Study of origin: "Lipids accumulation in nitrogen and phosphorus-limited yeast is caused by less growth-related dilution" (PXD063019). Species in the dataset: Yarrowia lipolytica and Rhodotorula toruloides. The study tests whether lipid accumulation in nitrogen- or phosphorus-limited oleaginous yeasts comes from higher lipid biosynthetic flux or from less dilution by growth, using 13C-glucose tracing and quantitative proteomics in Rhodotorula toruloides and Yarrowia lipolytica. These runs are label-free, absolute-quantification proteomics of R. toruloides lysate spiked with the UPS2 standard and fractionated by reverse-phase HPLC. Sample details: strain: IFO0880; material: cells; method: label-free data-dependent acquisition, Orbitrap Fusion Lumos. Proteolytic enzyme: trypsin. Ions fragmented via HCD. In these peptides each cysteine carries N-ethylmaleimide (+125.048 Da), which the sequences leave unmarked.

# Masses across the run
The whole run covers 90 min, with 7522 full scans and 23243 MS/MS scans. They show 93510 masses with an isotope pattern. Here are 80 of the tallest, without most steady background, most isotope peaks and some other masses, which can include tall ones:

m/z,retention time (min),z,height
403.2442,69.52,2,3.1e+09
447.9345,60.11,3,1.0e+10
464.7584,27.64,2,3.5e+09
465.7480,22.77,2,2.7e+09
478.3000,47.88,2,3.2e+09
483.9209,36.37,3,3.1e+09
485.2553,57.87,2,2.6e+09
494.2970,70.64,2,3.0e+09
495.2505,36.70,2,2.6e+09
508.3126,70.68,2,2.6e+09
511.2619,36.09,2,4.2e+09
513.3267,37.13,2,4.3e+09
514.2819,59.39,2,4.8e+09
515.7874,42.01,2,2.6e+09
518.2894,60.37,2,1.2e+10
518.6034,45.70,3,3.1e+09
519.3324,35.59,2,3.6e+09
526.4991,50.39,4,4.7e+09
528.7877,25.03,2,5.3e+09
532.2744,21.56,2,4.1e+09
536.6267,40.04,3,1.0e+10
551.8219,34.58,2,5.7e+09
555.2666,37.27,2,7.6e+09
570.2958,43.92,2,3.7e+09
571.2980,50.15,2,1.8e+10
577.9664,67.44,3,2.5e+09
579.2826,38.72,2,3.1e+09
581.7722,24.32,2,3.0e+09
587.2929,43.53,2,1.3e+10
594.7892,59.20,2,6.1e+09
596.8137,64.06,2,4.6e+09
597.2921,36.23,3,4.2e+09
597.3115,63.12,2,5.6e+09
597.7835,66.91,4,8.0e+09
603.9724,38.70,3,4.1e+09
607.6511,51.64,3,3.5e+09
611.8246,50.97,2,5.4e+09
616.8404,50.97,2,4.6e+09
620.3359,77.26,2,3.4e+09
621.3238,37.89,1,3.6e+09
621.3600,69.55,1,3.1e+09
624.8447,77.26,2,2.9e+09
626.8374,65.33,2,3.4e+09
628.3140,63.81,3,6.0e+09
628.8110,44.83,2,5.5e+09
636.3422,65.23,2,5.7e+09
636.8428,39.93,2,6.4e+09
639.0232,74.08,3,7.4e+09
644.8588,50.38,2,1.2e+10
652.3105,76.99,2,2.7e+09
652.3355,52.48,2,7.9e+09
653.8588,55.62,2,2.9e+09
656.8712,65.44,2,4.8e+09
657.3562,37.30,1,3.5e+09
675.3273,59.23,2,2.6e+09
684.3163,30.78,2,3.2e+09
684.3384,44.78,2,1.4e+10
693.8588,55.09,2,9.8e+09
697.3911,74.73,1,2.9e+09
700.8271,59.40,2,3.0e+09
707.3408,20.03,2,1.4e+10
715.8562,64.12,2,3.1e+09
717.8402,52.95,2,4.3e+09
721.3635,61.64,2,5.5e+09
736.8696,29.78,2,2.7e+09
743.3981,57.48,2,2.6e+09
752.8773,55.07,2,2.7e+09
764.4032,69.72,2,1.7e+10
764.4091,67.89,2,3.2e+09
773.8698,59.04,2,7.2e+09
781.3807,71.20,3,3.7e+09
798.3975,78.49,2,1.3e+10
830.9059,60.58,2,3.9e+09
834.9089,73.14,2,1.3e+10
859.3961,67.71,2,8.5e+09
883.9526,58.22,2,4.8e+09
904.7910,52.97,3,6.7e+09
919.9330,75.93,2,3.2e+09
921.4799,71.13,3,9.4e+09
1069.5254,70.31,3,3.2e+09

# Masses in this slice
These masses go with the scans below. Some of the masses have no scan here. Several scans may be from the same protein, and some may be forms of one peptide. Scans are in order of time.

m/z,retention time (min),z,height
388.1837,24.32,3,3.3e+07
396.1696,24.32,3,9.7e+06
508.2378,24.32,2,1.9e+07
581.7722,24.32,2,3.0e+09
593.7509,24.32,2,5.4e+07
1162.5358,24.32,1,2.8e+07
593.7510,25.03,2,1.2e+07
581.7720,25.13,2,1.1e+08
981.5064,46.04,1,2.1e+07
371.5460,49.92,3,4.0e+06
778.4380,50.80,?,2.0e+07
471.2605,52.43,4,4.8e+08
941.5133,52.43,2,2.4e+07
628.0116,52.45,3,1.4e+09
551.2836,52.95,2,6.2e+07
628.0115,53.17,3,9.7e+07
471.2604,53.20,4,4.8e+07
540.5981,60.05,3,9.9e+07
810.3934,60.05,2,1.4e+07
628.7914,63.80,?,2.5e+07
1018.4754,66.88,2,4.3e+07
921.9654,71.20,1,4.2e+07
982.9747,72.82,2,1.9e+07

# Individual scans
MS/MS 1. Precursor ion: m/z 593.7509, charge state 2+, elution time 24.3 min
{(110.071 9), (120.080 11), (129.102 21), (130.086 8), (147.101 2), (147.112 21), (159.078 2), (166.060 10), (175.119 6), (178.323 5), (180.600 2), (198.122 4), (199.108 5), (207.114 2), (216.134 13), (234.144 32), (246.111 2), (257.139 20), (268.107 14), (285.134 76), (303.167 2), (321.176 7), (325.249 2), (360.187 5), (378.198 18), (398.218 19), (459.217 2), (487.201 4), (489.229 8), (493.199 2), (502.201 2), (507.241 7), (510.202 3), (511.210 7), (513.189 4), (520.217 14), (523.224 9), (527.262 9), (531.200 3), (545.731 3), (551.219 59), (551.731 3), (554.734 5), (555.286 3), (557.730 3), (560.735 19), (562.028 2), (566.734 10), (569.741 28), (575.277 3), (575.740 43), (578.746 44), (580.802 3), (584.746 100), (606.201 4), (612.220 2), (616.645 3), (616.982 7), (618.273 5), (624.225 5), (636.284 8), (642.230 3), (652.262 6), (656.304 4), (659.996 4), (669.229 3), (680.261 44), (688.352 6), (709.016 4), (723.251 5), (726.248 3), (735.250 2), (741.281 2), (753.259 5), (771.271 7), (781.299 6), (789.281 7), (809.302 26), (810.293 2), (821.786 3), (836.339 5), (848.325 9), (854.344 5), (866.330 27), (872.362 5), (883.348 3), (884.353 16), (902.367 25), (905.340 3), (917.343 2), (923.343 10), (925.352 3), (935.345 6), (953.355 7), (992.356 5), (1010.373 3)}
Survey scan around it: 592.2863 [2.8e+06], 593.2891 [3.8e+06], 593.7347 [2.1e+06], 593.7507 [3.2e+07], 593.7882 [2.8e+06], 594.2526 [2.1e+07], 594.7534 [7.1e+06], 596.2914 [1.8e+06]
First choice: FHIEEEGSSK and an aluminium ion in place of three protons (+23.958 Da), position not fixed by the fragments (probable, 90%)
Source protein: Phosphoglycerate kinase (FGENESH: predicted gene_8.31, A0A061BI85)
Matched peaks: 110.07 -> imm. H; 120.08 -> imm. F; 129.10 -> y(1)-18; 130.09 -> y(1)-17; 147.11 -> y(1); 216.13 -> y(2)-18; 234.14 -> y(2); 257.14 -> a(2); 285.13 -> b(2); 303.17 -> y(3)-18; 321.18 -> y(3); 360.19 -> y(4)-18; 378.20 -> y(4); 398.22 -> b(3); 489.23 -> y(5)-18; 507.24 -> y(5); 511.21 -> y(9)-18(2+); 520.22 -> y(9)(2+); 523.22 -> a(4); 551.22 -> b(4); 584.75 -> precursor-18(2+); 618.27 -> y(6)-18; 636.28 -> y(6); 652.26 -> a(5); 680.26 -> b(5); 771.27 -> y(7)-18; 789.28 -> y(7); 809.30 -> b(6); 866.33 -> b(7); 884.35 -> y(8)-18; 902.37 -> y(8); 935.35 -> b(8)-18; 953.36 -> b(8)

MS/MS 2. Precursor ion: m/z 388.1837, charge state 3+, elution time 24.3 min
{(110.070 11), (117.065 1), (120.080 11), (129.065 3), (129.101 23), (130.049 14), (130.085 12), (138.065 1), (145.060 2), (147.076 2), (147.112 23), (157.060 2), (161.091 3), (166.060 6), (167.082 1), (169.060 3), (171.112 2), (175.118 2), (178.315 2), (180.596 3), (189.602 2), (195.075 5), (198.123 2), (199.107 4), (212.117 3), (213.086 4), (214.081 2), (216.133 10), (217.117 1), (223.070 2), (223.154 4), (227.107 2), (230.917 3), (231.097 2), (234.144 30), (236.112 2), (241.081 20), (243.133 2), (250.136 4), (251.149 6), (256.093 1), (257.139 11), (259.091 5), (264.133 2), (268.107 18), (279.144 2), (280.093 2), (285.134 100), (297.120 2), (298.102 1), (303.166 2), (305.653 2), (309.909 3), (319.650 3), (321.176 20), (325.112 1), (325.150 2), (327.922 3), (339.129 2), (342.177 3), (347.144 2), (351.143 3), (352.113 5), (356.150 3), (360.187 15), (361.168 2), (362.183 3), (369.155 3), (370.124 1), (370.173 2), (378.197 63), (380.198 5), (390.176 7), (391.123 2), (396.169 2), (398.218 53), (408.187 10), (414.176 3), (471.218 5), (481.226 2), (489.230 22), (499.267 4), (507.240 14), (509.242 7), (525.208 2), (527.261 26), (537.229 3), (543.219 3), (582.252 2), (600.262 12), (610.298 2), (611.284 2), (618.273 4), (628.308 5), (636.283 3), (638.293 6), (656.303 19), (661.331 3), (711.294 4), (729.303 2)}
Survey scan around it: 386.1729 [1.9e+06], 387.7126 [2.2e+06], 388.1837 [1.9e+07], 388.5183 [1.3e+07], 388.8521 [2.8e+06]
Compared with scan 1, this peptide measures about 23.96 Da lighter. The peaks in common include scan 1's b(2), b(3), y(1), y(2), y(3), y(4), y(5) and y(6). Shifted by that mass: that scan's b(4) to 527.26, b(5) to 656.30.
First choice: FHIEEEGSSK (confident, 99%)
Source protein: Phosphoglycerate kinase (FGENESH: predicted gene_8.31, A0A061BI85)
Matched peaks: 110.07 -> imm. H; 117.07 -> GS-28 internal; 120.08 -> imm. F; 129.10 -> y(1)-18; 130.09 -> y(1)-17; 145.06 -> GS internal; 147.11 -> y(1); 161.09 -> y(3)(2+); 180.60 -> y(4)-18(2+); 189.60 -> y(4)(2+); 216.13 -> y(2)-18; 217.12 -> y(2)-17; 223.15 -> HI-28 internal; 231.10 -> EE-28 internal; 234.14 -> y(2); 241.08 -> EE-18 internal; 243.13 -> IE internal; 251.15 -> HI internal; 257.14 -> a(2); 259.09 -> EE internal; 264.13 -> b(4)(2+); 285.13 -> b(2); 303.17 -> y(3)-18; 319.65 -> b(5)-18(2+); 321.18 -> y(3); 360.19 -> y(4)-18; 361.17 -> y(4)-17; 378.20 -> y(4); 398.22 -> b(3); 489.23 -> y(5)-18; 499.27 -> a(4); 507.24 -> y(5); 527.26 -> b(4); 618.27 -> y(6)-18; 628.31 -> a(5); 636.28 -> y(6); 638.29 -> b(5)-18; 656.30 -> b(5)

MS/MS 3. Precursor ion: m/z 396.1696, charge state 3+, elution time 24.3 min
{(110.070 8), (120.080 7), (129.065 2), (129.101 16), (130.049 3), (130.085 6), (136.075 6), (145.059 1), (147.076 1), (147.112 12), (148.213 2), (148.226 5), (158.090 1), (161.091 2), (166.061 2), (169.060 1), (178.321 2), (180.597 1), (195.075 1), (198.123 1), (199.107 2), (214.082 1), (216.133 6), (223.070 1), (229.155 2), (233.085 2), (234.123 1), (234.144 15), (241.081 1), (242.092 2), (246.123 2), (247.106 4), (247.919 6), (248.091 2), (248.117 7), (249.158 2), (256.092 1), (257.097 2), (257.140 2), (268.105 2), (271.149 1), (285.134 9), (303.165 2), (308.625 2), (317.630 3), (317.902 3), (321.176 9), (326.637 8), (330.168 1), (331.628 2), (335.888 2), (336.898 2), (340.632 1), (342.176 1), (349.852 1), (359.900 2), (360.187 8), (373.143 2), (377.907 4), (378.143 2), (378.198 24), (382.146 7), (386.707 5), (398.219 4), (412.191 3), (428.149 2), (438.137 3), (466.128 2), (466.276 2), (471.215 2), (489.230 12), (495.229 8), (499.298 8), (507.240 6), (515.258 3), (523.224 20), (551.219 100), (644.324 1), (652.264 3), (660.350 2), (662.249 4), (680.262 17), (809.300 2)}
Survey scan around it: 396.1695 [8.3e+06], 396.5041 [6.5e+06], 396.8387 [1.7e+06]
The same neutral mass as scan 1, at another charge and at about the same time. Recurring here: that scan's b(4), b(5), b(6), y(1), y(2), y(3), y(4) and y(5).
First choice: FHIEEEGSSK, carrying an aluminium ion in place of three protons (+23.958 Da) at an undetermined site (probable, 90%)
Source protein: Phosphoglycerate kinase (FGENESH: predicted gene_8.31, A0A061BI85)
Matched peaks: 110.07 -> imm. H; 120.08 -> imm. F; 129.10 -> y(1)-18; 130.09 -> y(1)-17; 145.06 -> GS internal; 147.11 -> y(1); 161.09 -> y(3)(2+); 180.60 -> y(4)-18(2+); 216.13 -> y(2)-18; 234.14 -> y(2); 257.14 -> a(2); 285.13 -> b(2); 303.17 -> y(3)-18; 321.18 -> y(3); 331.63 -> b(5)-18(2+); 340.63 -> b(5)(2+); 360.19 -> y(4)-18; 378.20 -> y(4); 398.22 -> b(3); 489.23 -> y(5)-18; 507.24 -> y(5); 523.22 -> a(4); 551.22 -> b(4); 652.26 -> a(5); 662.25 -> b(5)-18; 680.26 -> b(5); 809.30 -> b(6)

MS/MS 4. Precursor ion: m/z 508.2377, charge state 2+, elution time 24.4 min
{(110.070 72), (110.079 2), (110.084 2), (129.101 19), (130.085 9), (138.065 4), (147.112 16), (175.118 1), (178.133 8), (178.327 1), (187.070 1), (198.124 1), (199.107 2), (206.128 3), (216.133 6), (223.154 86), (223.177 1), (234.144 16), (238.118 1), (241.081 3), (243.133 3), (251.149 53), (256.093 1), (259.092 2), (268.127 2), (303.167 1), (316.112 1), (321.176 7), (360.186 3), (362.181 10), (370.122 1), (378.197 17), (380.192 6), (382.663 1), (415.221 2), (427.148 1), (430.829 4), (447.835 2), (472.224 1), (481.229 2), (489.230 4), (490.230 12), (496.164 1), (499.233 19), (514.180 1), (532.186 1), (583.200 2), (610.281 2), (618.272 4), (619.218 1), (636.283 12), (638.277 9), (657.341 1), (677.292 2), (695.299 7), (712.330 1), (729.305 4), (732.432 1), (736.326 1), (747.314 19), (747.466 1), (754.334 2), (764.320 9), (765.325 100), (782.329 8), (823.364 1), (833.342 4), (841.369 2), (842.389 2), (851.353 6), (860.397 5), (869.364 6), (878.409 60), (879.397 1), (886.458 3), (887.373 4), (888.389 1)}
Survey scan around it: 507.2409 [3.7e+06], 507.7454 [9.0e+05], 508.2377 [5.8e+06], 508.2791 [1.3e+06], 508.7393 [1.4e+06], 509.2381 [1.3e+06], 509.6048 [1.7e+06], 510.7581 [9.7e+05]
Compared with scan 2, the neutral mass is about 147.07 Da lighter. The two peak together, so the shorter may have broken off the longer in the ion source. The peaks in common include scan 2's y(1), y(2), y(3), y(4) and y(6). Shifted by that mass: scan 2's b(3) to 251.15 (b(2) here), b(4) to 380.19 (b(3) here).
First choice: HIEEEGSSK (confident, 99%)
Source protein: Phosphoglycerate kinase (FGENESH: predicted gene_8.31, A0A061BI85)
Matched peaks: 110.07 -> imm. H; 129.10 -> y(1)-18; 130.09 -> y(1)-17; 147.11 -> y(1); 187.07 -> EG internal; 216.13 -> y(2)-18; 223.15 -> a(2); 234.14 -> y(2); 241.08 -> EE-18 internal; 243.13 -> IE internal; 251.15 -> b(2); 259.09 -> EE internal; 303.17 -> y(3)-18; 316.11 -> EEG internal; 321.18 -> y(3); 360.19 -> y(4)-18; 362.18 -> b(3)-18; 378.20 -> y(4); 380.19 -> b(3); 382.66 -> b(7)-18(2+); 489.23 -> y(5)-18; 499.23 -> precursor-18(2+); 610.28 -> a(5); 618.27 -> y(6)-18; 636.28 -> y(6); 638.28 -> b(5); 677.29 -> b(6)-18; 695.30 -> b(6); 747.31 -> y(7)-18; 754.33 -> a(7); 764.32 -> b(7)-18; 765.33 -> y(7); 782.33 -> b(7); 841.37 -> a(8); 851.35 -> b(8)-18; 860.40 -> y(8)-18; 869.36 -> b(8); 878.41 -> y(8)

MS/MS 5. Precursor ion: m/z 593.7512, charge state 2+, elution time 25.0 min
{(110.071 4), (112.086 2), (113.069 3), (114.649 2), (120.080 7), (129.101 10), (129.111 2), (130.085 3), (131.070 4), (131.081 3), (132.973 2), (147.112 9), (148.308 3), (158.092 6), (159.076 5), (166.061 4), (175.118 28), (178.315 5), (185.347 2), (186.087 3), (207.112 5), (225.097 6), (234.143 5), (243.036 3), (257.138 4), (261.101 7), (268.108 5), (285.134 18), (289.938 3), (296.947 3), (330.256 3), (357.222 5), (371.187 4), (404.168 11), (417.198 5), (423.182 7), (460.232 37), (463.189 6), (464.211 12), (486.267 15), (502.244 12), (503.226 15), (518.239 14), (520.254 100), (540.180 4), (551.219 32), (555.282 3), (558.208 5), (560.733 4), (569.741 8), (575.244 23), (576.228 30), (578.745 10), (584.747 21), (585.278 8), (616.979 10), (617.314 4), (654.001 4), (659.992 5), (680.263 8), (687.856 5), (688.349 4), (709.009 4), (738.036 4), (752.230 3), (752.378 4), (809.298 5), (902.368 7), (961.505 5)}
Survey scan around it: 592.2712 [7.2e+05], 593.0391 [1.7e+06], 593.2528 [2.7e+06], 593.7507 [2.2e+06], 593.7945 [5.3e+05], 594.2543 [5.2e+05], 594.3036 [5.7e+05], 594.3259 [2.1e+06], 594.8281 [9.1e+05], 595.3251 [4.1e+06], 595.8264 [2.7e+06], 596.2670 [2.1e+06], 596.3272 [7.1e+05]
Same precursor as scan 1. Recurring here: that scan's b(2), b(4), b(5), b(6), y(1), y(2) and y(8).
First choice: FHIEEEGSSK plus an aluminium ion in place of three protons (+23.958 Da), site not determined (probable, 90%)
Source protein: Phosphoglycerate kinase (FGENESH: predicted gene_8.31, A0A061BI85)
Matched peaks: 110.07 -> imm. H; 120.08 -> imm. F; 129.10 -> y(1)-18; 130.09 -> y(1)-17; 147.11 -> y(1); 234.14 -> y(2); 257.14 -> a(2); 285.13 -> b(2); 551.22 -> b(4); 584.75 -> precursor-18(2+); 680.26 -> b(5); 809.30 -> b(6); 902.37 -> y(8)

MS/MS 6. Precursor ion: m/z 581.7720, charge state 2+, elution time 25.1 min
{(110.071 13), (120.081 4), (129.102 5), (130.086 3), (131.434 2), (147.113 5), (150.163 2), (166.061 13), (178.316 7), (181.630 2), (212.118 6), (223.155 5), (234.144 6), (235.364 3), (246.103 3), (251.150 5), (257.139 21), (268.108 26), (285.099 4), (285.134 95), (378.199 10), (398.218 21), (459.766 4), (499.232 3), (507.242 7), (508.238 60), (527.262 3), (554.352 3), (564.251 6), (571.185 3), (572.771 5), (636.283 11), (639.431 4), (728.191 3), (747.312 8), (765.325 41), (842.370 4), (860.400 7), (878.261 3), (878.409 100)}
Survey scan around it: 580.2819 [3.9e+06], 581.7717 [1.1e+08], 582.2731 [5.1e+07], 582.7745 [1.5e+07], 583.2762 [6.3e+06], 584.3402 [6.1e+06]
Same neutral mass as scan 2, in a different charge state. The peaks in common include scan 2's b(2), b(3), b(4), y(1), y(2), y(4), y(5) and y(6).
First choice: FHIEEEGSSK (confident, 99%)
Source protein: Phosphoglycerate kinase (FGENESH: predicted gene_8.31, A0A061BI85)
Matched peaks: 110.07 -> imm. H; 120.08 -> imm. F; 129.10 -> y(1)-18; 130.09 -> y(1)-17; 147.11 -> y(1); 223.16 -> HI-28 internal; 234.14 -> y(2); 251.15 -> HI internal; 257.14 -> a(2); 285.13 -> b(2); 378.20 -> y(4); 398.22 -> b(3); 499.23 -> y(9)-18(2+); 507.24 -> y(5); 508.24 -> y(9)(2+); 527.26 -> b(4); 572.77 -> precursor-18(2+); 636.28 -> y(6); 747.31 -> y(7)-18; 765.33 -> y(7); 842.37 -> b(7); 860.40 -> y(8)-18; 878.41 -> y(8)

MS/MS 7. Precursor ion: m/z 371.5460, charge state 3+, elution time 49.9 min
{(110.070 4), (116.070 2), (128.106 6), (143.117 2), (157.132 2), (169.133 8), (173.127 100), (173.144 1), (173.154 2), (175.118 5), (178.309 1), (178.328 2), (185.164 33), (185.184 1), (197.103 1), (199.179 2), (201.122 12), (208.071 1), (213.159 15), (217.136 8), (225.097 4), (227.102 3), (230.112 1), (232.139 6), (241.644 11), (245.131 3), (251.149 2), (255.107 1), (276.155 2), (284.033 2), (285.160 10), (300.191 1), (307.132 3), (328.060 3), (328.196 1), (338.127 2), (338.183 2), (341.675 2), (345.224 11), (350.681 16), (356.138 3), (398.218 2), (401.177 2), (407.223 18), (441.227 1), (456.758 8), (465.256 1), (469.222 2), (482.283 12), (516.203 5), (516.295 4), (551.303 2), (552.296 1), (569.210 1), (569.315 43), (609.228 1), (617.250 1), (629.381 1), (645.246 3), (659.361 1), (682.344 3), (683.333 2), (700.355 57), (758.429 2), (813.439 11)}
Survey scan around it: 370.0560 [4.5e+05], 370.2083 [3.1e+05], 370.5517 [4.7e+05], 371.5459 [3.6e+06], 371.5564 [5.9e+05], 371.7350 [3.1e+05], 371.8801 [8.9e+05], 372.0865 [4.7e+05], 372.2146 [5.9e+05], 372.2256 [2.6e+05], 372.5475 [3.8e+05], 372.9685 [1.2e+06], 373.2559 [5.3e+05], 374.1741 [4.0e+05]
First choice: SIVLMSHLGR (confident, 99%)
Source protein: Phosphoglycerate kinase (FGENESH: predicted gene_8.31, A0A061BI85)
Matched peaks: 110.07 -> imm. H; 173.13 -> a(2); 175.12 -> y(1); 185.16 -> IV-28 internal; 197.10 -> SH-28 internal; 201.12 -> b(2); 213.16 -> IV internal; 217.14 -> LM-28 internal; 225.10 -> SH internal; 232.14 -> y(2); 241.64 -> y(4)(2+); 245.13 -> LM internal; 251.15 -> HL internal; 276.16 -> y(5)-18(2+); 285.16 -> y(5)(2+); 300.19 -> b(3); 328.20 -> y(3)-17; 338.13 -> MSH-18 internal; 338.18 -> SHL internal; 341.68 -> y(6)-18(2+); 345.22 -> y(3); 350.68 -> y(6)(2+); 356.14 -> MSH internal; 398.22 -> y(7)-18(2+); 407.22 -> y(7)(2+); 456.76 -> y(8)(2+); 465.26 -> y(4)-17; 469.22 -> LMSH internal; 482.28 -> y(4); 551.30 -> y(5)-18; 569.32 -> y(5); 682.34 -> y(6)-18; 683.33 -> y(6)-17; 700.36 -> y(6); 813.44 -> y(7)

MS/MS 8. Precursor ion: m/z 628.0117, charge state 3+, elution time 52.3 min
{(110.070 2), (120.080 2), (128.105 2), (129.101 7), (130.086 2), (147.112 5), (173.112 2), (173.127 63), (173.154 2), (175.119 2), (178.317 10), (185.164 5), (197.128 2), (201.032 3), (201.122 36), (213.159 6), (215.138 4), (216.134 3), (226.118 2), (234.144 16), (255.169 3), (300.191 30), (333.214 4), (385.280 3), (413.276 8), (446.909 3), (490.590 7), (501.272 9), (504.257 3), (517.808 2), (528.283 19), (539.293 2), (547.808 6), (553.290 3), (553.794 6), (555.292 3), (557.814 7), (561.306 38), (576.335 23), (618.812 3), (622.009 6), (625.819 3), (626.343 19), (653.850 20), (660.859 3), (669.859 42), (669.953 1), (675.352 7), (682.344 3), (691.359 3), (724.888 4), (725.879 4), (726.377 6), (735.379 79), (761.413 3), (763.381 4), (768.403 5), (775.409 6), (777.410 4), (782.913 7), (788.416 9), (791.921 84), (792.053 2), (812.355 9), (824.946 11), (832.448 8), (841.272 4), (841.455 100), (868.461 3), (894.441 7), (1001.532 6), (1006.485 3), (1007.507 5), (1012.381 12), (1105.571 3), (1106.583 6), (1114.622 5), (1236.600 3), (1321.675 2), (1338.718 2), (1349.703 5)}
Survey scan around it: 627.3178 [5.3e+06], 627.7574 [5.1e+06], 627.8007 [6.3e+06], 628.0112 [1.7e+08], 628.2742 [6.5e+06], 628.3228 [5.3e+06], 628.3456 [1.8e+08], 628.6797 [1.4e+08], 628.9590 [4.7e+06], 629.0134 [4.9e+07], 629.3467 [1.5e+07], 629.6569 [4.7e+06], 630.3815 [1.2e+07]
Relative to scan 7, the neutral mass is about 769.40 Da heavier. The peaks in common include scan 7's b(2) and b(3). Shifted by that mass, divided by the ion's charge: scan 7's y(2) to 1001.53 (y(10) here), y(3) to 1114.62 (y(11) here), y(4)(2+) to 626.34 (y(12)(2+) here), y(5) to 1338.72 (y(13) here), y(5)(2+) to 669.86 (y(13)(2+) here).
First choice: SIVLMSHLGRPN(+0.98)GSVVSK (confident, 99%)
Source protein: Phosphoglycerate kinase (FGENESH: predicted gene_8.31, A0A061BI85)
Matched peaks: 110.07 -> imm. H; 129.10 -> y(1)-18; 130.09 -> y(1)-17; 147.11 -> y(1); 173.13 -> a(2); 185.16 -> IV-28 internal; 201.12 -> b(2); 213.16 -> IV internal; 216.13 -> y(2)-18; 234.14 -> y(2); 300.19 -> b(3); 333.21 -> y(3); 385.28 -> a(4); 413.28 -> b(4); 501.27 -> y(10)(2+); 528.28 -> y(15)(3+); 539.29 -> b(10)-17(2+); 547.81 -> b(10)(2+); 557.81 -> y(11)(2+); 561.31 -> y(16)(3+); 576.34 -> y(6); 622.01 -> precursor-18(3+); 626.34 -> y(12)(2+); 653.85 -> b(12)(2+); 660.86 -> y(13)-18(2+); 669.86 -> y(13)(2+); 691.36 -> y(7); 725.88 -> b(14)(2+); 726.38 -> y(14)-18(2+); 735.38 -> y(14)(2+); 768.40 -> b(7); 775.41 -> b(15)(2+); 782.91 -> y(15)-18(2+); 788.42 -> y(8); 791.92 -> y(15)(2+); 824.95 -> b(16)(2+); 832.45 -> y(16)-18(2+); 841.46 -> y(16)(2+); 868.46 -> b(17)(2+); 1001.53 -> y(10); 1114.62 -> y(11); 1321.68 -> y(13)-17; 1338.72 -> y(13)

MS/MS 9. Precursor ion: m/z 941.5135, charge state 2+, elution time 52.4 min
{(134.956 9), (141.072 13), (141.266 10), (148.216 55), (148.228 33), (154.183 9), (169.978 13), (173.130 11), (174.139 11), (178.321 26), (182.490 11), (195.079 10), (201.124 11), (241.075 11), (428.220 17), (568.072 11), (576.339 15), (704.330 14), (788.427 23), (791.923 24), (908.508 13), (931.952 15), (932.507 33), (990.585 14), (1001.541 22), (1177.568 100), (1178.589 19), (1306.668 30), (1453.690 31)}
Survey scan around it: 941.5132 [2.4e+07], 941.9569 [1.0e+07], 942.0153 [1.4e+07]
Same neutral mass as scan 8, in a different charge state and at about the same time. The peaks in common include scan 8's b(2), y(6), y(8), y(10) and y(15)(2+).
First choice: SIVLMSHLGRPN(+0.98)GSVVSK (probable, 85%)
Source protein: Phosphoglycerate kinase (FGENESH: predicted gene_8.31, A0A061BI85)
Matched peaks: 173.13 -> a(2); 201.12 -> b(2); 576.34 -> y(6); 788.43 -> y(8); 791.92 -> y(15)(2+); 932.51 -> precursor-18(2+); 1001.54 -> y(10)

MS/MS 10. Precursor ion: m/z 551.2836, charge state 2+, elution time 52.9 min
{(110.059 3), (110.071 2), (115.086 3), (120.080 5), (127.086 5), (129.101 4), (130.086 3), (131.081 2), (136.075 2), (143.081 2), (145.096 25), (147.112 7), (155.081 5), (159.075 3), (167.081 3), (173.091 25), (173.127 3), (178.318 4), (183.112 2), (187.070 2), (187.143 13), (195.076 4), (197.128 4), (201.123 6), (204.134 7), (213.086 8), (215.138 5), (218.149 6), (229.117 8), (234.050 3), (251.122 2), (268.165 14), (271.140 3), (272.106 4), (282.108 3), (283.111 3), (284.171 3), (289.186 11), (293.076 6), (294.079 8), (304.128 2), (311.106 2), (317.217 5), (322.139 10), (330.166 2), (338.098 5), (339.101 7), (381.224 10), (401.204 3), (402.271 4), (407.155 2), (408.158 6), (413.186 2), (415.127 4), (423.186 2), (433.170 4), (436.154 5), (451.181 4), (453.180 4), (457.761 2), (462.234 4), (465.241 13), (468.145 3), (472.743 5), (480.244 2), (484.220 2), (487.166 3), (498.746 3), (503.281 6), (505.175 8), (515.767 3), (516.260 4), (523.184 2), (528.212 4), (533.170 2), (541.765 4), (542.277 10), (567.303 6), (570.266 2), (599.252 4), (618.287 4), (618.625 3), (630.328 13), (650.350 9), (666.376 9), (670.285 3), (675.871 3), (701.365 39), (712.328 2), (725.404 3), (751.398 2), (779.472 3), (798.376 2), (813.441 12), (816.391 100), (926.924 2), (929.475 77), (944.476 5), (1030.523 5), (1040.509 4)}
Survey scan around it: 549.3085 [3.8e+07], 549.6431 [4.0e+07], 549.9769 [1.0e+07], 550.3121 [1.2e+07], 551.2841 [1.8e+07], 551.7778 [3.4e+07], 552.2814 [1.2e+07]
First choice: ATLDACIAAK (confident, 99%)
Source protein: Phosphoglycerate kinase (FGENESH: predicted gene_8.31, A0A061BI85)
Matched peaks: 115.09 -> AA-28 internal; 129.10 -> y(1)-18; 130.09 -> y(1)-17; 143.08 -> AA internal; 145.10 -> a(2); 147.11 -> y(1); 155.08 -> b(2)-18; 159.08 -> DA-28 internal; 173.09 -> b(2); 187.07 -> DA internal; 187.14 -> TL-28 internal; 197.13 -> TL-18 internal; 201.12 -> y(2)-17; 215.14 -> TL internal; 218.15 -> y(2); 229.12 -> LD internal; 268.17 -> b(3)-18; 289.19 -> y(3); 330.17 -> TLD internal; 401.20 -> b(4); 402.27 -> y(4); 413.19 -> ACI internal; 415.13 -> DAC internal; 465.24 -> y(8)(2+); 484.22 -> ACIA internal; 515.77 -> y(9)(2+); 528.21 -> LDAC internal; 542.28 -> precursor-18(2+); 630.33 -> y(5); 701.37 -> y(6); 798.38 -> y(7)-18; 816.39 -> y(7); 929.48 -> y(8); 1030.52 -> y(9)

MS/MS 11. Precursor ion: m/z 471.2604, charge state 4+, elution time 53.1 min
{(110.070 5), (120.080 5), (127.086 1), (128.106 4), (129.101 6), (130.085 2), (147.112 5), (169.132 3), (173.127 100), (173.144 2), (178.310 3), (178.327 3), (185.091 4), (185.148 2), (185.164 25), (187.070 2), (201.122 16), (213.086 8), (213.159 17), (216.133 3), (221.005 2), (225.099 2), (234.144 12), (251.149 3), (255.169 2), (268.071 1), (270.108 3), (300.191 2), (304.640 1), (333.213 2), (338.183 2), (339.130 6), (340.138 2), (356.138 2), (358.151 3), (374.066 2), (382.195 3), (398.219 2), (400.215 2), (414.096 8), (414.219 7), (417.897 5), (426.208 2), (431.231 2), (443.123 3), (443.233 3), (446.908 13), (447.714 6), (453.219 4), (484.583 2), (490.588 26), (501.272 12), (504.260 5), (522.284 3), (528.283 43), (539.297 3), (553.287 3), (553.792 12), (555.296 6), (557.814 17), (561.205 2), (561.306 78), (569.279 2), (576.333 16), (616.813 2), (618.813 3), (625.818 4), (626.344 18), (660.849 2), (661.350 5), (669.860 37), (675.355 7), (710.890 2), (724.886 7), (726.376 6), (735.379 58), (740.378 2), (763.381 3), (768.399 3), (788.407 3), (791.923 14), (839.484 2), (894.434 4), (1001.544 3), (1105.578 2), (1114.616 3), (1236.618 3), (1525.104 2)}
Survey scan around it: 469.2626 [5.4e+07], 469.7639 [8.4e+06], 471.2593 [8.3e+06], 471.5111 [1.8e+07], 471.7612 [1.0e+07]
The same neutral mass as scan 9, at another charge. Shared peaks include scan 9's b(2), y(6), y(10) and y(15)(2+).
First choice: SIVLMSHLGRPN(+0.98)GSVVSK (confident, 98%)
Source protein: Phosphoglycerate kinase (FGENESH: predicted gene_8.31, A0A061BI85)
Matched peaks: 110.07 -> imm. H; 129.10 -> y(1)-18; 130.09 -> y(1)-17; 147.11 -> y(1); 173.13 -> a(2); 185.09 -> PN(+0.98)-28 internal; 185.16 -> IV-28 internal; 201.12 -> b(2); 213.09 -> PN(+0.98) internal; 213.16 -> IV internal; 216.13 -> y(2)-18; 225.10 -> SH internal; 234.14 -> y(2); 251.15 -> HL internal; 270.11 -> PN(+0.98)G internal; 300.19 -> b(3); 333.21 -> y(3); 338.18 -> SHL internal; 356.14 -> MSH internal; 417.90 -> y(12)(3+); 426.21 -> GRPN(+0.98) internal; 431.23 -> VLMS internal; 446.91 -> y(13)(3+); 490.59 -> y(14)(3+); 501.27 -> y(10)(2+); 528.28 -> y(15)(3+); 539.30 -> b(10)-17(2+); 557.81 -> y(11)(2+); 561.31 -> y(16)(3+); 576.33 -> y(6); 626.34 -> y(12)(2+); 660.85 -> y(13)-18(2+); 661.35 -> y(13)-17(2+); 669.86 -> y(13)(2+); 726.38 -> y(14)-18(2+); 735.38 -> y(14)(2+); 768.40 -> b(7); 788.41 -> y(8); 791.92 -> y(15)(2+); 1001.54 -> y(10); 1114.62 -> y(11)

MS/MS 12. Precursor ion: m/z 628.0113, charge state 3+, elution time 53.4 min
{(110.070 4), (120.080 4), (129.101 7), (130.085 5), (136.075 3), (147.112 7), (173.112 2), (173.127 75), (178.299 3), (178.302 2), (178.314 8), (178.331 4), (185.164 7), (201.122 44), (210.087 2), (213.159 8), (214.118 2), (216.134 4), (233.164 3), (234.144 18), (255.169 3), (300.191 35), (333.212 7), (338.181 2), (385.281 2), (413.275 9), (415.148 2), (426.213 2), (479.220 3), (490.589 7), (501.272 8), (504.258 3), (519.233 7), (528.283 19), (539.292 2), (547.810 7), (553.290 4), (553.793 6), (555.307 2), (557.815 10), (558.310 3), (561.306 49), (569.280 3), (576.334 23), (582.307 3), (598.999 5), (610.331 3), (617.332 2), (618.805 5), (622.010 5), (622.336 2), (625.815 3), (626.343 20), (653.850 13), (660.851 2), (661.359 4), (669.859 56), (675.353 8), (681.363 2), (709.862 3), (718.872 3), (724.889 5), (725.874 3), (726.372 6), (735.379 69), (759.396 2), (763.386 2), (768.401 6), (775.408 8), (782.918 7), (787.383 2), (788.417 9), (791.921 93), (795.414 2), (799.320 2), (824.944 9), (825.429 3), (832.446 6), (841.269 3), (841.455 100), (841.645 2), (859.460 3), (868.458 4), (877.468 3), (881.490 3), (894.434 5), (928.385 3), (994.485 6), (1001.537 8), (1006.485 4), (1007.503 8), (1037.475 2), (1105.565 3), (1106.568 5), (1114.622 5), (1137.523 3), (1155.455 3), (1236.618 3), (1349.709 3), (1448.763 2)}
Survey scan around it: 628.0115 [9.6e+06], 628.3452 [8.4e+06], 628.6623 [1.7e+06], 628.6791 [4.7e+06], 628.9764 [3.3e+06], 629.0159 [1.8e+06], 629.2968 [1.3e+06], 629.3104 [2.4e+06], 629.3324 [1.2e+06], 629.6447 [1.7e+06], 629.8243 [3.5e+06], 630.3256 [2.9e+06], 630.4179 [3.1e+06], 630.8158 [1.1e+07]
The same neutral mass as scan 9, at another charge. The peaks in common include that scan's b(2), y(6), y(8), y(10) and y(15)(2+).
First choice: SIVLMSHLGRPN(+0.98)GSVVSK (confident, 98%)
Source protein: Phosphoglycerate kinase (FGENESH: predicted gene_8.31, A0A061BI85)
Matched peaks: 110.07 -> imm. H; 129.10 -> y(1)-18; 130.09 -> y(1)-17; 147.11 -> y(1); 173.13 -> a(2); 185.16 -> IV-28 internal; 201.12 -> b(2); 213.16 -> IV internal; 216.13 -> y(2)-18; 234.14 -> y(2); 300.19 -> b(3); 333.21 -> y(3); 338.18 -> SHL internal; 385.28 -> a(4); 413.28 -> b(4); 501.27 -> y(10)(2+); 528.28 -> y(15)(3+); 539.29 -> b(10)-17(2+); 547.81 -> b(10)(2+); 557.82 -> y(11)(2+); 561.31 -> y(16)(3+); 576.33 -> y(6); 599.00 -> y(17)(3+); 617.33 -> y(12)-18(2+); 622.01 -> precursor-18(3+); 622.34 -> precursor-17(3+); 626.34 -> y(12)(2+); 653.85 -> b(12)(2+); 660.85 -> y(13)-18(2+); 669.86 -> y(13)(2+); 725.87 -> b(14)(2+); 726.37 -> y(14)-18(2+); 735.38 -> y(14)(2+); 768.40 -> b(7); 775.41 -> b(15)(2+); 782.92 -> y(15)-18(2+); 788.42 -> y(8); 791.92 -> y(15)(2+); 824.94 -> b(16)(2+); 832.45 -> y(16)-18(2+); 841.46 -> y(16)(2+); 859.46 -> b(17)-18(2+); 868.46 -> b(17)(2+); 881.49 -> b(8); 1001.54 -> y(10); 1114.62 -> y(11)

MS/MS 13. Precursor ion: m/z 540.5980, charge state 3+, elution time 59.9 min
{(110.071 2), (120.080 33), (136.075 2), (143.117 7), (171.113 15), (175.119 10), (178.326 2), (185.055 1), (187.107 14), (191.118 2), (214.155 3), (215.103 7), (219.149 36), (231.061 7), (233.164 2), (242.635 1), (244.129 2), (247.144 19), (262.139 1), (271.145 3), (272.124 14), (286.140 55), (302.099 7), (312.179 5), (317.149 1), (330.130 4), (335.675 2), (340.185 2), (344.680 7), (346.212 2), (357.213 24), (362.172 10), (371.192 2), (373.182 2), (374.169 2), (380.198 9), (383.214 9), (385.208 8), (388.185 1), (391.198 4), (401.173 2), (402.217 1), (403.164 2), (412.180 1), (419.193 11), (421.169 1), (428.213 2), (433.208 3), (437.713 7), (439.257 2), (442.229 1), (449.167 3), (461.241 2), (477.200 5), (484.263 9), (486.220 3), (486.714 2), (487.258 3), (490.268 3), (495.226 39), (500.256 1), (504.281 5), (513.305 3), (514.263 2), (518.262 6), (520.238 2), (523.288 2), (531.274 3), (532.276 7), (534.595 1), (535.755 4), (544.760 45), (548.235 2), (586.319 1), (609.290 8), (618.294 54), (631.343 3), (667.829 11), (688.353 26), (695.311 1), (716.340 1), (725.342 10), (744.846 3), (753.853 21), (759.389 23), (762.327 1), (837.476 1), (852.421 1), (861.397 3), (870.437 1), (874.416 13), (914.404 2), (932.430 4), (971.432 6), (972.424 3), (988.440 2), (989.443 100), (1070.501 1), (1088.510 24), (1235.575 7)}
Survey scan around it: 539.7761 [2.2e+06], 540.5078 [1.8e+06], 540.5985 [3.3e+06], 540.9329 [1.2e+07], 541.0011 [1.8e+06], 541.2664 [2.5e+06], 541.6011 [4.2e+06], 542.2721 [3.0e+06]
First choice: LGDVFVN(+0.98)DAFGTAHR (confident, 99%)
Source protein: Phosphoglycerate kinase (FGENESH: predicted gene_8.31, A0A061BI85)
Matched peaks: 110.07 -> imm. H; 120.08 -> imm. F; 143.12 -> a(2); 171.11 -> b(2); 175.12 -> y(1); 187.11 -> DV-28 internal; 215.10 -> DV internal; 219.15 -> VF-28 internal; 231.06 -> N(+0.98)D internal; 242.64 -> y(4)(2+); 247.14 -> VF internal; 262.14 -> y(5)-18(2+); 271.15 -> y(5)(2+); 272.12 -> GDV internal; 286.14 -> b(3); 302.10 -> N(+0.98)DA internal; 312.18 -> y(2); 330.13 -> VN(+0.98)D internal; 335.68 -> y(6)-18(2+); 344.68 -> y(6)(2+); 346.21 -> VFV internal; 357.21 -> a(4); 362.17 -> DVF internal; 371.19 -> y(7)-18(2+); 380.20 -> y(7)(2+); 383.21 -> y(3); 385.21 -> b(4); 419.19 -> GDVF internal; 437.71 -> y(8)(2+); 449.17 -> N(+0.98)DAF internal; 461.24 -> DVFV internal; 477.20 -> FVN(+0.98)D internal; 484.26 -> y(4); 486.22 -> y(9)-18(2+); 486.71 -> y(9)-17(2+); 495.23 -> y(9)(2+); 504.28 -> a(5); 514.26 -> b(5)-18; 532.28 -> b(5); 534.60 -> precursor-18(3+); 535.76 -> y(10)-18(2+); 544.76 -> y(10)(2+); 609.29 -> y(11)-18(2+); 618.29 -> y(11)(2+); 631.34 -> b(6); 667.83 -> y(12)(2+); 688.35 -> y(6); 716.34 -> y(13)-18(2+); 725.34 -> y(13)(2+); 744.85 -> y(14)-18(2+); 753.85 -> y(14)(2+); 759.39 -> y(7); 861.40 -> b(8); 874.42 -> y(8); 932.43 -> b(9); 971.43 -> y(9)-18; 972.42 -> y(9)-17; 989.44 -> y(9); 1070.50 -> y(10)-18; 1088.51 -> y(10); 1235.58 -> y(11)

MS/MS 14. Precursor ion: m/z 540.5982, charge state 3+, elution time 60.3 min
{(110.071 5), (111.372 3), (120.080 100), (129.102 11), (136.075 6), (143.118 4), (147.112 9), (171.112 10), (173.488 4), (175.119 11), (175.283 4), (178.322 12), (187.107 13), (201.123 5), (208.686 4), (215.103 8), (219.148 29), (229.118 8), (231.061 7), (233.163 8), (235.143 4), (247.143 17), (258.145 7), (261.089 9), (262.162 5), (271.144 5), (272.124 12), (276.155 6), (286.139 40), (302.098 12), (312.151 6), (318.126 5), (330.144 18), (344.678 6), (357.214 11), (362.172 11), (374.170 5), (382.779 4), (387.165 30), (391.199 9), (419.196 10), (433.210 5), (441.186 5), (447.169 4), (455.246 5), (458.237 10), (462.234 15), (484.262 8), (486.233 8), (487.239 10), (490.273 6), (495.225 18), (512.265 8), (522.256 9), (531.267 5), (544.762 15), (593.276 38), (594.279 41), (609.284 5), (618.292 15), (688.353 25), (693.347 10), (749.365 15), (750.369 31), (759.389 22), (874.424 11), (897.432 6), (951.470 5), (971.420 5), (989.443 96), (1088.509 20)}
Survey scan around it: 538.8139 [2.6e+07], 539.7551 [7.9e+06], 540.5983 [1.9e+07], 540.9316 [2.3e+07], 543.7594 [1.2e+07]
The same precursor as scan 13 and at about the same time. The peaks in common include scan 13's y(6)(2+), y(7), y(8), y(9), y(9)(2+), y(10), y(10)(2+) and y(11)(2+).
First choice: LGDVFVN(+0.98)DAFGTAHR (confident, 99%)
Source protein: Phosphoglycerate kinase (FGENESH: predicted gene_8.31, A0A061BI85)
Matched peaks: 110.07 -> imm. H; 120.08 -> imm. F; 143.12 -> a(2); 171.11 -> b(2); 175.12 -> y(1); 187.11 -> DV-28 internal; 215.10 -> DV internal; 219.15 -> VF-28 internal; 231.06 -> N(+0.98)D internal; 247.14 -> VF internal; 258.15 -> a(3); 271.14 -> y(5)(2+); 272.12 -> GDV internal; 286.14 -> b(3); 302.10 -> N(+0.98)DA internal; 344.68 -> y(6)(2+); 362.17 -> DVF internal; 484.26 -> y(4); 495.23 -> y(9)(2+); 544.76 -> y(10)(2+); 609.28 -> y(11)-18(2+); 618.29 -> y(11)(2+); 688.35 -> y(6); 759.39 -> y(7); 874.42 -> y(8); 989.44 -> y(9); 1088.51 -> y(10)

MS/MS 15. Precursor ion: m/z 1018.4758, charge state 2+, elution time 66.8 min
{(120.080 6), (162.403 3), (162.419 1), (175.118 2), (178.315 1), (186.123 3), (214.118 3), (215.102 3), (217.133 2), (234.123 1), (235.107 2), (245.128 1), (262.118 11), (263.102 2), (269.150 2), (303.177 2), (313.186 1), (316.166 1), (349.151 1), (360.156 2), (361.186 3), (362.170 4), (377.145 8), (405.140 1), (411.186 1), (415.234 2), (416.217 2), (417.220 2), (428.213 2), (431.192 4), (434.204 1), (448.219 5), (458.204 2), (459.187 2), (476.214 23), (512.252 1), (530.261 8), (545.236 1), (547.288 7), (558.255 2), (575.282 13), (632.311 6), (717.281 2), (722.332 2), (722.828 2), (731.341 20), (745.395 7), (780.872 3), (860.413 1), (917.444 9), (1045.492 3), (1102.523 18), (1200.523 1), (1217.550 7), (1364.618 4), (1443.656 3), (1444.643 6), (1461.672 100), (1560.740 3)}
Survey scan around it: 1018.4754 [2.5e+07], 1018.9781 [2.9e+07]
First choice: VDFNVPFDGQGN(+0.98)ITNNQR (confident, 99%)
Source protein: Phosphoglycerate kinase (FGENESH: predicted gene_8.31, A0A061BI85)
Matched peaks: 120.08 -> imm. F; 175.12 -> y(1); 186.12 -> NV-28 internal; 214.12 -> NV internal; 215.10 -> b(2); 217.13 -> PF-28 internal; 234.12 -> FN-28 internal; 235.11 -> DF-28 internal; 245.13 -> PF internal; 262.12 -> FN internal; 263.10 -> DF internal; 303.18 -> y(2); 360.16 -> PFD internal; 361.19 -> FNV internal; 362.17 -> b(3); 377.15 -> DFN internal; 417.22 -> y(3); 448.22 -> a(4); 458.20 -> b(4)-18; 459.19 -> b(4)-17; 476.21 -> b(4); 545.24 -> PFDGQ internal; 547.29 -> a(5); 558.26 -> b(5)-17; 575.28 -> b(5); 632.31 -> y(5); 722.33 -> y(13)-18(2+); 722.83 -> y(13)-17(2+); 731.34 -> y(13)(2+); 745.40 -> y(6); 780.87 -> y(14)(2+); 917.44 -> y(8); 1045.49 -> y(9); 1102.52 -> y(10); 1200.52 -> y(11)-17; 1217.55 -> y(11); 1364.62 -> y(12); 1443.66 -> y(13)-18; 1444.64 -> y(13)-17; 1461.67 -> y(13); 1560.74 -> y(14)

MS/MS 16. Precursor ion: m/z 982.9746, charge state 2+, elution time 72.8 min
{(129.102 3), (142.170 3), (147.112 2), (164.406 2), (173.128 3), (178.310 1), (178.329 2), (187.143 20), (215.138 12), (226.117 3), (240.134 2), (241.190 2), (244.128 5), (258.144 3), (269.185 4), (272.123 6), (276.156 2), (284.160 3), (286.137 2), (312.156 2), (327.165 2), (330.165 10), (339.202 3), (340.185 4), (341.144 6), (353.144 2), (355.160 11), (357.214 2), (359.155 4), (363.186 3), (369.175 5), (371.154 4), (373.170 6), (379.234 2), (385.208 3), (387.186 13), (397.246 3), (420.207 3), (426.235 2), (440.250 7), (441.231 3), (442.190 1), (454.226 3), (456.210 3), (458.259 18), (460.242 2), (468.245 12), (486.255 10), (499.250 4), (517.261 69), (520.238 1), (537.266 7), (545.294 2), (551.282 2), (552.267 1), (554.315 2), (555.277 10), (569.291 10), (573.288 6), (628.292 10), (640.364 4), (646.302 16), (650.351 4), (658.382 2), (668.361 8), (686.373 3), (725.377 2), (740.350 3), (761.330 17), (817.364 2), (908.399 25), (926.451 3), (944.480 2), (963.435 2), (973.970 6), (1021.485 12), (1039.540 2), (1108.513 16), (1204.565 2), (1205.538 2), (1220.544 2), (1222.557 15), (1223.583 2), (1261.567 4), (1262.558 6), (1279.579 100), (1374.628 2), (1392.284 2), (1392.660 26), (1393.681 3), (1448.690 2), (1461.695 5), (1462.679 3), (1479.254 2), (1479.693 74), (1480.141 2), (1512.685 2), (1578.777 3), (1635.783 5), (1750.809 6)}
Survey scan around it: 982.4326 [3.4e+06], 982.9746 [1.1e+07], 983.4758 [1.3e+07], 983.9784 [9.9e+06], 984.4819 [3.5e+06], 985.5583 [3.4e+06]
First choice: TLDGVSIGNSLFDEPGSQ(+0.98)K (confident, 99%)
Source protein: Phosphoglycerate kinase (FGENESH: predicted gene_8.31, A0A061BI85)
Matched peaks: 129.10 -> y(1)-18; 147.11 -> y(1); 187.14 -> a(2); 215.14 -> b(2); 226.12 -> GVS-18 internal; 244.13 -> GVS internal; 258.14 -> y(2)-18; 272.12 -> DGV internal; 276.16 -> y(2); 286.14 -> LDG internal; 312.16 -> b(3)-18; 330.17 -> b(3); 357.21 -> GVSI internal; 359.16 -> DGVS internal; 363.19 -> y(3); 369.18 -> b(4)-18; 371.15 -> EPGS internal; 385.21 -> LDGV internal; 387.19 -> b(4); 420.21 -> y(4); 458.26 -> a(5); 468.25 -> b(5)-18; 486.26 -> b(5); 499.25 -> y(5)-18; 517.26 -> y(5); 545.29 -> a(6); 555.28 -> b(6)-18; 573.29 -> b(6); 628.29 -> y(6)-18; 646.30 -> y(6); 668.36 -> b(7)-18; 686.37 -> b(7); 725.38 -> b(8)-18; 740.35 -> y(14)(2+); 761.33 -> y(7); 908.40 -> y(8); 926.45 -> b(10)-18; 973.97 -> precursor-18(2+); 1021.49 -> y(9); 1039.54 -> b(11)-18; 1108.51 -> y(10); 1205.54 -> y(11)-17; 1222.56 -> y(11); 1261.57 -> y(12)-18; 1262.56 -> y(12)-17; 1279.58 -> y(12); 1392.66 -> y(13); 1448.69 -> b(14); 1461.70 -> y(14)-18; 1462.68 -> y(14)-17; 1479.69 -> y(14); 1635.78 -> y(16); 1750.81 -> y(17)

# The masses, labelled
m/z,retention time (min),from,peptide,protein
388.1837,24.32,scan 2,FHIEEEGSSK,Phosphoglycerate kinase (A0A061BI85)
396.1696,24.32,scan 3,"FHIEEEGSSK and an aluminium ion in place of three protons (+23.958 Da), position not fixed by the fragments",Phosphoglycerate kinase (A0A061BI85)
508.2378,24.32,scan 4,HIEEEGSSK,Phosphoglycerate kinase (A0A061BI85)
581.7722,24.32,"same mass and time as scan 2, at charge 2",FHIEEEGSSK,Phosphoglycerate kinase (A0A061BI85)
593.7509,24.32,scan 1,FHIEEEGSSK with an aluminium ion in place of three protons (+23.958 Da) (unlocalised),Phosphoglycerate kinase (A0A061BI85)
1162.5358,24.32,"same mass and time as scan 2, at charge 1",FHIEEEGSSK,Phosphoglycerate kinase (A0A061BI85)
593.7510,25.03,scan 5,"FHIEEEGSSK plus an aluminium ion in place of three protons (+23.958 Da), site not determined",Phosphoglycerate kinase (A0A061BI85)
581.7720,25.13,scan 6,FHIEEEGSSK,Phosphoglycerate kinase (A0A061BI85)
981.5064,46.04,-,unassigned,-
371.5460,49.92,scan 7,SIVLMSHLGR,Phosphoglycerate kinase (A0A061BI85)
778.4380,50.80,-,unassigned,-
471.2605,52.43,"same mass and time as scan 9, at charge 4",SIVLMSHLGRPN(+0.98)GSVVSK,Phosphoglycerate kinase (A0A061BI85)
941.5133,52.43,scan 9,SIVLMSHLGRPN(+0.98)GSVVSK,Phosphoglycerate kinase (A0A061BI85)
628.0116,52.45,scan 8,SIVLMSHLGRPN(+0.98)GSVVSK,Phosphoglycerate kinase (A0A061BI85)
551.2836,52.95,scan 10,ATLDACIAAK,Phosphoglycerate kinase (A0A061BI85)
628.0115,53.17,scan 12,SIVLMSHLGRPN(+0.98)GSVVSK,Phosphoglycerate kinase (A0A061BI85)
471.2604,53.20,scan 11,SIVLMSHLGRPN(+0.98)GSVVSK,Phosphoglycerate kinase (A0A061BI85)
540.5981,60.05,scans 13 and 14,LGDVFVN(+0.98)DAFGTAHR,Phosphoglycerate kinase (A0A061BI85)
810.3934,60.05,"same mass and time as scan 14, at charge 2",LGDVFVN(+0.98)DAFGTAHR,Phosphoglycerate kinase (A0A061BI85)
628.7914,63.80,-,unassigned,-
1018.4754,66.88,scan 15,VDFNVPFDGQGN(+0.98)ITNNQR,Phosphoglycerate kinase (A0A061BI85)
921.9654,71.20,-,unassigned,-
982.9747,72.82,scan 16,TLDGVSIGNSLFDEPGSQ(+0.98)K,Phosphoglycerate kinase (A0A061BI85)

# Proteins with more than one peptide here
- Scans 1, 2, 3, 4, 5, 6, 7, 8, 9, 10, 11, 12, 13, 14, 15 and 16: 8 peptides of Phosphoglycerate kinase (FGENESH: predicted gene_8.31, A0A061BI85). These scans cover residues 25-42, 60-77, 127-136, 160-174, 250-268 and 357-366 of its 421 residues.